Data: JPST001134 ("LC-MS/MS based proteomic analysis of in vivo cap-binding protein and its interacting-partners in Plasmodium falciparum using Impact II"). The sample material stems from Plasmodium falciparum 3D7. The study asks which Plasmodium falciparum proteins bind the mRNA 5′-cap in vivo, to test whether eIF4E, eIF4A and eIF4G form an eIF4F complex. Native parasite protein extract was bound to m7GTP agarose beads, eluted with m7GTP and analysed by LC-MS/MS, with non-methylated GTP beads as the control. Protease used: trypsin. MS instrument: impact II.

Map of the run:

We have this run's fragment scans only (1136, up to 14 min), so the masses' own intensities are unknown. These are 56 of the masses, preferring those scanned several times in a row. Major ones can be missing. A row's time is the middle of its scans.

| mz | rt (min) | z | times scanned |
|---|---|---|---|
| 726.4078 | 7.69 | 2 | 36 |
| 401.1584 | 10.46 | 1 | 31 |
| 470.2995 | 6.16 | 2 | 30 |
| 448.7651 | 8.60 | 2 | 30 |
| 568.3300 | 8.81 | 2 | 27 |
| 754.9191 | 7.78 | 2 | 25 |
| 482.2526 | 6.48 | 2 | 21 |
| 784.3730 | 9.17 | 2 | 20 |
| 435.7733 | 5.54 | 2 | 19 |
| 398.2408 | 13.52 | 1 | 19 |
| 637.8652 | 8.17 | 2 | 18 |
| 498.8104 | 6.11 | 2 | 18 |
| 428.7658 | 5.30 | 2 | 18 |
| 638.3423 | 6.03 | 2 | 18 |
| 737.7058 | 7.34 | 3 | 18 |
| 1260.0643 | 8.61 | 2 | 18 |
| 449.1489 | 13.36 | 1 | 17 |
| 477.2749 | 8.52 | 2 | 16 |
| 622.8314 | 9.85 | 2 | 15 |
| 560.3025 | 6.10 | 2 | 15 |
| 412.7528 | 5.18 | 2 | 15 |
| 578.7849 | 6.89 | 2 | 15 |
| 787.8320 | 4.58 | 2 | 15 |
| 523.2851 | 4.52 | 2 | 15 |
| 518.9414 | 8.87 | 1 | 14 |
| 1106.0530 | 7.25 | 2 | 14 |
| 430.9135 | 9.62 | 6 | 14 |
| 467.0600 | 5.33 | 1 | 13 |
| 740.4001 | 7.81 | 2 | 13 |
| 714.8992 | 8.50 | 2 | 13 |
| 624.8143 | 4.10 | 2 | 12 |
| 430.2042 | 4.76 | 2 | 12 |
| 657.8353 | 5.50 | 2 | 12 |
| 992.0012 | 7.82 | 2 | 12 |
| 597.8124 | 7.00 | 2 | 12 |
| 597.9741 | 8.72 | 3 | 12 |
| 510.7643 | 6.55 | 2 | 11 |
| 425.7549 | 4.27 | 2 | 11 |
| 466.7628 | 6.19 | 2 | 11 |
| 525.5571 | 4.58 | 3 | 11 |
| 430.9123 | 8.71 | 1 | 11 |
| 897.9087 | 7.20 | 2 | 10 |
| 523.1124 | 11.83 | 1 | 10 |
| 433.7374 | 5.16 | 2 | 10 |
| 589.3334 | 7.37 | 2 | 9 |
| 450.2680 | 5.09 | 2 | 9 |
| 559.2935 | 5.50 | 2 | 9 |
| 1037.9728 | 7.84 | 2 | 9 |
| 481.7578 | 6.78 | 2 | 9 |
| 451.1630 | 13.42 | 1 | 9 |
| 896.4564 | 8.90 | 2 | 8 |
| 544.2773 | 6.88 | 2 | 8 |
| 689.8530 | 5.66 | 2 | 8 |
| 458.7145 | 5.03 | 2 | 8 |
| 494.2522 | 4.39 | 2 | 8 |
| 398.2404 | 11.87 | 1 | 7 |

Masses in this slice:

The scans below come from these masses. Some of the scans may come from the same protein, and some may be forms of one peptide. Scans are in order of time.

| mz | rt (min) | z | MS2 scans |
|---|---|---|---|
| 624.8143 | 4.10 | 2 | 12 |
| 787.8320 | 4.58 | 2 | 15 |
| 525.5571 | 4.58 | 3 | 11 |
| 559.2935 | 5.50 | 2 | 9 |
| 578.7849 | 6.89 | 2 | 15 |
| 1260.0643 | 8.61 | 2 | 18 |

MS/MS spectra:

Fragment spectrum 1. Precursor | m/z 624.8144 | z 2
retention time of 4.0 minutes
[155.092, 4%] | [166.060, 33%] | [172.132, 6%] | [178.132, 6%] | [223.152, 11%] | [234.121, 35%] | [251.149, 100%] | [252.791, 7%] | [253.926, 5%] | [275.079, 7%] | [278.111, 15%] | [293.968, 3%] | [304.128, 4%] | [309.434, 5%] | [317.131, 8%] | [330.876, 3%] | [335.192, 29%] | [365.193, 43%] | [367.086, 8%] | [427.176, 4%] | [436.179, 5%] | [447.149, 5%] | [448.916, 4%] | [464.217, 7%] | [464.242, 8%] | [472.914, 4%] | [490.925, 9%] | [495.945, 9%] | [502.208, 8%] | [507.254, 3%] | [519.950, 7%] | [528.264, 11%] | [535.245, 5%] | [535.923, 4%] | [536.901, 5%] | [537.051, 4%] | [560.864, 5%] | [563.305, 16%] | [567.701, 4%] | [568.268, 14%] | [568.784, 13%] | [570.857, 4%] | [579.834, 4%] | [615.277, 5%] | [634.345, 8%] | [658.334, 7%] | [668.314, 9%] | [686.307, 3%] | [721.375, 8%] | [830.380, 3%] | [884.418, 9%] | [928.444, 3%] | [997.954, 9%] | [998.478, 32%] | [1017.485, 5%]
Sequences that fit:
1) IHNYSAVETSK, high, 99%
Fragment ions:
mz,ion
223.15,a2
251.15,b2
278.11,int(NY)
335.19,y3
365.19,b3
436.18,int(NYSA)
464.24,y4
528.26,b4
563.31,y5
568.27,y10++
615.28,b5
634.35,y6
668.31,b6-H2O
721.38,y7
998.48,y9

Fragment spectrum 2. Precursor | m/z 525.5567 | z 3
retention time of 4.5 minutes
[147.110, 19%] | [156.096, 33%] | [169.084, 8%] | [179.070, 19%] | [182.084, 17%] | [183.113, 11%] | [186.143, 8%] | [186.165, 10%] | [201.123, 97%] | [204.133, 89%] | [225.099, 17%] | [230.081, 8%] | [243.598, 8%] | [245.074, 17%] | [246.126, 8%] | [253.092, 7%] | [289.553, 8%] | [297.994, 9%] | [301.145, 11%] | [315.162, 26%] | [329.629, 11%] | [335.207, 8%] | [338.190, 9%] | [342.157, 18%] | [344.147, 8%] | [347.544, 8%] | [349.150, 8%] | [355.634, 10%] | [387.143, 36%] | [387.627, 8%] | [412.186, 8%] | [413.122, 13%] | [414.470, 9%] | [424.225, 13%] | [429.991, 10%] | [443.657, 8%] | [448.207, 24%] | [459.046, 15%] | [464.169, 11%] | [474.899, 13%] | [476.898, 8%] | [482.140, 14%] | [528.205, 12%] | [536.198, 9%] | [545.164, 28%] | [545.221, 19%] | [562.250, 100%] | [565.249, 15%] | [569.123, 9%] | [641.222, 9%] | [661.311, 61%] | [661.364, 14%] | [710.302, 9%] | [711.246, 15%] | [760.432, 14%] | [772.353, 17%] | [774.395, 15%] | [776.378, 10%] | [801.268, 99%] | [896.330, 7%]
Sequences that fit:
1) DLDHC[Carbamidomethyl]C[Carbamidomethyl]LVNDEGK, high, 99%
Fragment ions:
mz,ion
201.12,a2
204.13,y2
225.10,int(DH-CO)
253.09,int(DH)
315.16,y3-H2O
344.15,b3
413.12,int(DHC[Carbamidomethyl])
448.21,y4
545.22,y5-NH3
562.25,y5
641.22,b5
661.31,y6
774.40,y7
801.27,b6
896.33,b7-H2O

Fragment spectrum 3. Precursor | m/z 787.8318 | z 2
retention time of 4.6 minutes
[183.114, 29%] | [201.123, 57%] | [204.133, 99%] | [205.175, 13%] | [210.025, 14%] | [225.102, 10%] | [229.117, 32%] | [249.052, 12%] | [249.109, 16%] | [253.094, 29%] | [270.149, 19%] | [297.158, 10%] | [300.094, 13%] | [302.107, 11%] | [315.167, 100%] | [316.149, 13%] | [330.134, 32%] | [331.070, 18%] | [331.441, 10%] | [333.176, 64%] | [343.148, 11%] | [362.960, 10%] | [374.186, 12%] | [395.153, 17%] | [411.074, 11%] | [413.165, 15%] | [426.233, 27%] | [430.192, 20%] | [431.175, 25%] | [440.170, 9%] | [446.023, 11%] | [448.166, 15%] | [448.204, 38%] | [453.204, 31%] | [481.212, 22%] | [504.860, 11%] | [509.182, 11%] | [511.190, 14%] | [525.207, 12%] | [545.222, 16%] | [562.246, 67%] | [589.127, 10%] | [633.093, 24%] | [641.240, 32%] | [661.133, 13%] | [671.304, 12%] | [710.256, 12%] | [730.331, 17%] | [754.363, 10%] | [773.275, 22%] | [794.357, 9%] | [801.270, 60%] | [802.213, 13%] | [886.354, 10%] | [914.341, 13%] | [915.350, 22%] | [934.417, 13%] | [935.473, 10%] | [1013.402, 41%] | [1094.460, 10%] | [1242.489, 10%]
Same neutral mass as scan 2, at another charge and at about the same time. Recurring here: scan 2's b6, y2, y4 and y5.
Sequences that fit:
1) DLDHC[Carbamidomethyl]C[Carbamidomethyl]LVNDEGK, high, 99%
Fragment ions:
mz,ion
201.12,a2
204.13,y2
229.12,b2
253.09,int(DH)
315.17,y3-H2O
316.15,a3
333.18,y3
430.19,y4-H2O
431.18,y4-NH3
448.20,y4
481.21,b4
545.22,y5-NH3
562.25,y5
641.24,b5
730.33,y12++
773.28,a6
801.27,b6
886.35,a7
914.34,b7
934.42,y8
1013.40,b8
1094.46,y9
1242.49,b10

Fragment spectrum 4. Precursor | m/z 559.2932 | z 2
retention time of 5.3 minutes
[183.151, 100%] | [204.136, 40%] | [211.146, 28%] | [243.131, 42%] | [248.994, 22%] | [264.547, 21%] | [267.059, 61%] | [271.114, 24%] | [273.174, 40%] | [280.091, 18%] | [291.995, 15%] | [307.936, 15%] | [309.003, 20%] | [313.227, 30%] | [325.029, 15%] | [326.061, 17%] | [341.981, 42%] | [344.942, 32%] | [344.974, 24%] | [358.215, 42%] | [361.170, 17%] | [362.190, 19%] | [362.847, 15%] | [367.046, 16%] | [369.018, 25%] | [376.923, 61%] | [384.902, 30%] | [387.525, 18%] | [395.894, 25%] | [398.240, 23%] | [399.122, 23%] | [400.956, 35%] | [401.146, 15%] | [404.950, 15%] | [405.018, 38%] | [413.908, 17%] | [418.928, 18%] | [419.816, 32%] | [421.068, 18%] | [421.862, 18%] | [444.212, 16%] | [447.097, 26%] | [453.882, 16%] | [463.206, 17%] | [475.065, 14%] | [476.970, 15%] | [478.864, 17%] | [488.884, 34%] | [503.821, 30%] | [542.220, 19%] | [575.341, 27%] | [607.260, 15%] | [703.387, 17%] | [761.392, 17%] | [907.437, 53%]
Sequences that fit: unassigned

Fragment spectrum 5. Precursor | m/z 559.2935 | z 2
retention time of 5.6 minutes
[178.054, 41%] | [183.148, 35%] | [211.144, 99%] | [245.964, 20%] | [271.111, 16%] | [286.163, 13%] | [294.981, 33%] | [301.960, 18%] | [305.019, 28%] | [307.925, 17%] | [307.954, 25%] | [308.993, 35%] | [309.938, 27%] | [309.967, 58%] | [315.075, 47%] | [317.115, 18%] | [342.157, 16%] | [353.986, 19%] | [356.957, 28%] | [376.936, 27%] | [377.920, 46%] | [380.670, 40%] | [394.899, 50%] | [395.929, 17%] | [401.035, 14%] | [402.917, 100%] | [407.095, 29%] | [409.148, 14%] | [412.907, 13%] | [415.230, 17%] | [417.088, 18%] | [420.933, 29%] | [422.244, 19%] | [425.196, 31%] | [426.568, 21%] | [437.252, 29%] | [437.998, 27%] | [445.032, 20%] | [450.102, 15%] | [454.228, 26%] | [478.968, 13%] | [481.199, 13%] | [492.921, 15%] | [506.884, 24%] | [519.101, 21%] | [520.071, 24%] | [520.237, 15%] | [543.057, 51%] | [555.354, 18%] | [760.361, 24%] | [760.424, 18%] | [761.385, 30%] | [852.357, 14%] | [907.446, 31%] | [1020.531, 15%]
Sequences that fit:
1) PLFGEHYVR, high, 98%
Fragment ions:
mz,ion
183.15,a2
211.14,b2
415.23,b4
437.25,y3
454.23,y7++
907.45,y7
1020.53,y8

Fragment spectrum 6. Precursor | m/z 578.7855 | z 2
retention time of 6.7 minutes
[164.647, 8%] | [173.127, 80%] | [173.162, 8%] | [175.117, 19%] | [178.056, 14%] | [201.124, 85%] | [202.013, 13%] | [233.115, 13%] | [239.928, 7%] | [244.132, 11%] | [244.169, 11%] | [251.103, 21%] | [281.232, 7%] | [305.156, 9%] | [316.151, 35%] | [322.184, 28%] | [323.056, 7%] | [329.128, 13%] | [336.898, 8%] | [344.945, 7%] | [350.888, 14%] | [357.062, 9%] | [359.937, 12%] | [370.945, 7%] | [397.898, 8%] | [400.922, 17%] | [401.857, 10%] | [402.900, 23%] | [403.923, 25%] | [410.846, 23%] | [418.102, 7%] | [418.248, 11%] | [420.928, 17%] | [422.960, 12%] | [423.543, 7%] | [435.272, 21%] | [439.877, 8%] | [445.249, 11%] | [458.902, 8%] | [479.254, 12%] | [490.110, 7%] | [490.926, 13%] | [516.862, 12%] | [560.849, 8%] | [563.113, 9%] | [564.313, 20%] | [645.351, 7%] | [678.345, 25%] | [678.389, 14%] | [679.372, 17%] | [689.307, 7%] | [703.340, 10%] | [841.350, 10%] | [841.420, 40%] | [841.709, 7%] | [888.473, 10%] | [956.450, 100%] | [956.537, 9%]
Sequences that fit:
1) SLDYNEIFR, high, 99%
Fragment ions:
mz,ion
173.13,a2
175.12,y1
201.12,b2
316.15,b3
322.18,y2
418.25,y3-NH3
435.27,y3
564.31,y4
841.42,y6
956.45,y7

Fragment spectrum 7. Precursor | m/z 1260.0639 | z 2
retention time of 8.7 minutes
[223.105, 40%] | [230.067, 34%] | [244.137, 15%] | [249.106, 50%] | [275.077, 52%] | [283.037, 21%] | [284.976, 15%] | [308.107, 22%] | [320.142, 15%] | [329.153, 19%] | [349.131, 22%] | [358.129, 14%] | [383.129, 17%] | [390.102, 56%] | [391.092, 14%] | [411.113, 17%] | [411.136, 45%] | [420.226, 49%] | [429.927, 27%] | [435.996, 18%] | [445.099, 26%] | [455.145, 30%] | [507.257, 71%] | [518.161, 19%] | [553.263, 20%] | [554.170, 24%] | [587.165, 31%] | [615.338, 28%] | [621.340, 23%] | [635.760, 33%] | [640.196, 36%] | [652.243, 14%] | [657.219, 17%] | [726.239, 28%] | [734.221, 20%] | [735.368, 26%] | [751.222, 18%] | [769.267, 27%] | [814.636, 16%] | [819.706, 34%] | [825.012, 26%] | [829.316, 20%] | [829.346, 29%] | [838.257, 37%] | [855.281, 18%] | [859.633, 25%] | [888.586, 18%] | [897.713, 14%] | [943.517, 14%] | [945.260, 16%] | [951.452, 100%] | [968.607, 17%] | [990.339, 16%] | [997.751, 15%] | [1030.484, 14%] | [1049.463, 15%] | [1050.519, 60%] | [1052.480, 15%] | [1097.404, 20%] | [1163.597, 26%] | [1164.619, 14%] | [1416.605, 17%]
Sequences that fit:
1) SYC[Carbamidomethyl]NDQSTGTLEIVSEDLSC[Carbamidomethyl]LK, fairly high, 90%
Fragment ions:
mz,ion
223.11,a2
411.14,b3
420.23,y3
507.26,y4
518.16,int(C[Carbamidomethyl]NDQ)
640.20,b5
735.37,y6
751.22,b6-NH3
838.26,b7-NH3
855.28,b7
951.45,y8
1050.52,y9
1097.40,b10-NH3
1163.60,y10

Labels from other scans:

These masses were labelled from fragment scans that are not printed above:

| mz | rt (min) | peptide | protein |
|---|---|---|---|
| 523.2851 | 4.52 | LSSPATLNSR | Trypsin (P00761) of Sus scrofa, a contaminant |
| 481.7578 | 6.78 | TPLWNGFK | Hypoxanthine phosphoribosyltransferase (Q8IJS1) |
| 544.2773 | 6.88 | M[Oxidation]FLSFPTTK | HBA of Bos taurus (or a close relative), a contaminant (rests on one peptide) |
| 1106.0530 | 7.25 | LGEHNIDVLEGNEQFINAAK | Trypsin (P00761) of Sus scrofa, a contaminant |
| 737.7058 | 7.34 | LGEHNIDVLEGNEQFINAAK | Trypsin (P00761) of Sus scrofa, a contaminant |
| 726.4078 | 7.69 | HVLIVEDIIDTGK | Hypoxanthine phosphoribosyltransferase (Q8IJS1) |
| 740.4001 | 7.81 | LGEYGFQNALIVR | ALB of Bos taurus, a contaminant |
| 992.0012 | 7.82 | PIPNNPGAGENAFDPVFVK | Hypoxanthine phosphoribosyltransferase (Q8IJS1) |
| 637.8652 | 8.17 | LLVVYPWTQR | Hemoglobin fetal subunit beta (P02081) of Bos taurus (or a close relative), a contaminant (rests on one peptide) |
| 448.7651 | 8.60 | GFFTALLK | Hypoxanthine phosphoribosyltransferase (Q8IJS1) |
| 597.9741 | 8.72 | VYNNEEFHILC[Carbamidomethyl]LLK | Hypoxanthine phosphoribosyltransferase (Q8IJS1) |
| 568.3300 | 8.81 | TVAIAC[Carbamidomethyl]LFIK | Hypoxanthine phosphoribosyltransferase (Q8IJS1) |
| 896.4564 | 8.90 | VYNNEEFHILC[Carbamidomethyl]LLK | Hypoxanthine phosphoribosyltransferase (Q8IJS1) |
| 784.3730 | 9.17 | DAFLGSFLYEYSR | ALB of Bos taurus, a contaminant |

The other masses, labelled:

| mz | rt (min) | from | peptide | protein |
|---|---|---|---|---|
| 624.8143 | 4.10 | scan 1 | IHNYSAVETSK | Hypoxanthine phosphoribosyltransferase (Q8IJS1) |
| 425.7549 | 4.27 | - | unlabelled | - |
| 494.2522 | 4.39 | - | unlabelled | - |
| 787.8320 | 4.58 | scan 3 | DLDHC[Carbamidomethyl]C[Carbamidomethyl]LVNDEGK | Hypoxanthine phosphoribosyltransferase (Q8IJS1) |
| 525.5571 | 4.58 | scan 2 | DLDHC[Carbamidomethyl]C[Carbamidomethyl]LVNDEGK | Hypoxanthine phosphoribosyltransferase (Q8IJS1) |
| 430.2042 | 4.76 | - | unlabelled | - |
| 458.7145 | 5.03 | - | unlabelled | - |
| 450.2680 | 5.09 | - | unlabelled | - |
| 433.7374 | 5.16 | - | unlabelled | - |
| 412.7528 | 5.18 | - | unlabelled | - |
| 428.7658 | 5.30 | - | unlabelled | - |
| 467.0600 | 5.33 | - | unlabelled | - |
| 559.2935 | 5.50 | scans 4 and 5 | PLFGEHYVR | Hypoxanthine phosphoribosyltransferase (Q8IJS1) |
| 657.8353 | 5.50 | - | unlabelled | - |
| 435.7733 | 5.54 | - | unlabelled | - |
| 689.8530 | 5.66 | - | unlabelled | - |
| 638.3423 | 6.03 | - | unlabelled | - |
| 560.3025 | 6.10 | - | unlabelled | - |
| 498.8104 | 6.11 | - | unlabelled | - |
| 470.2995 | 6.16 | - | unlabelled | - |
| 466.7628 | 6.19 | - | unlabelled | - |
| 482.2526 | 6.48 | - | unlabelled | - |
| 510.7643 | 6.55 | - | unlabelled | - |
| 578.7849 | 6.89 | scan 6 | SLDYNEIFR | Hypoxanthine phosphoribosyltransferase (Q8IJS1) |
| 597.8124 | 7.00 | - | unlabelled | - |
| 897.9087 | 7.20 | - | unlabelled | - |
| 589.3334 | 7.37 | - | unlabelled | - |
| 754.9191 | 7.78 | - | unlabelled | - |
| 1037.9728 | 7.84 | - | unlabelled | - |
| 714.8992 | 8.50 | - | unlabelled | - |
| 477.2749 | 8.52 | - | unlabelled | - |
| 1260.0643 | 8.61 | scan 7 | SYC[Carbamidomethyl]NDQSTGTLEIVSEDLSC[Carbamidomethyl]LK | Hypoxanthine phosphoribosyltransferase (Q8IJS1) |
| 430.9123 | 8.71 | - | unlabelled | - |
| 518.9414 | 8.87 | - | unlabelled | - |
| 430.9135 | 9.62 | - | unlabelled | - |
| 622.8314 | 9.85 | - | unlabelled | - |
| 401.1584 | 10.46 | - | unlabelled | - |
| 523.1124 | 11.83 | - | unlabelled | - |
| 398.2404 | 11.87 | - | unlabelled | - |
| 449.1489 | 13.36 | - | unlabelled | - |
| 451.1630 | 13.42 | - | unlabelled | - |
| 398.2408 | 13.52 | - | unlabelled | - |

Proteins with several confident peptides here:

- Scans 1, 2, 3, 5, 6 and 7: 5 peptides of Hypoxanthine phosphoribosyltransferase (PF3D7_1012400, Q8IJS1). These scans cover residues 93-112, 115-136 and 202-223 of its 231 residues.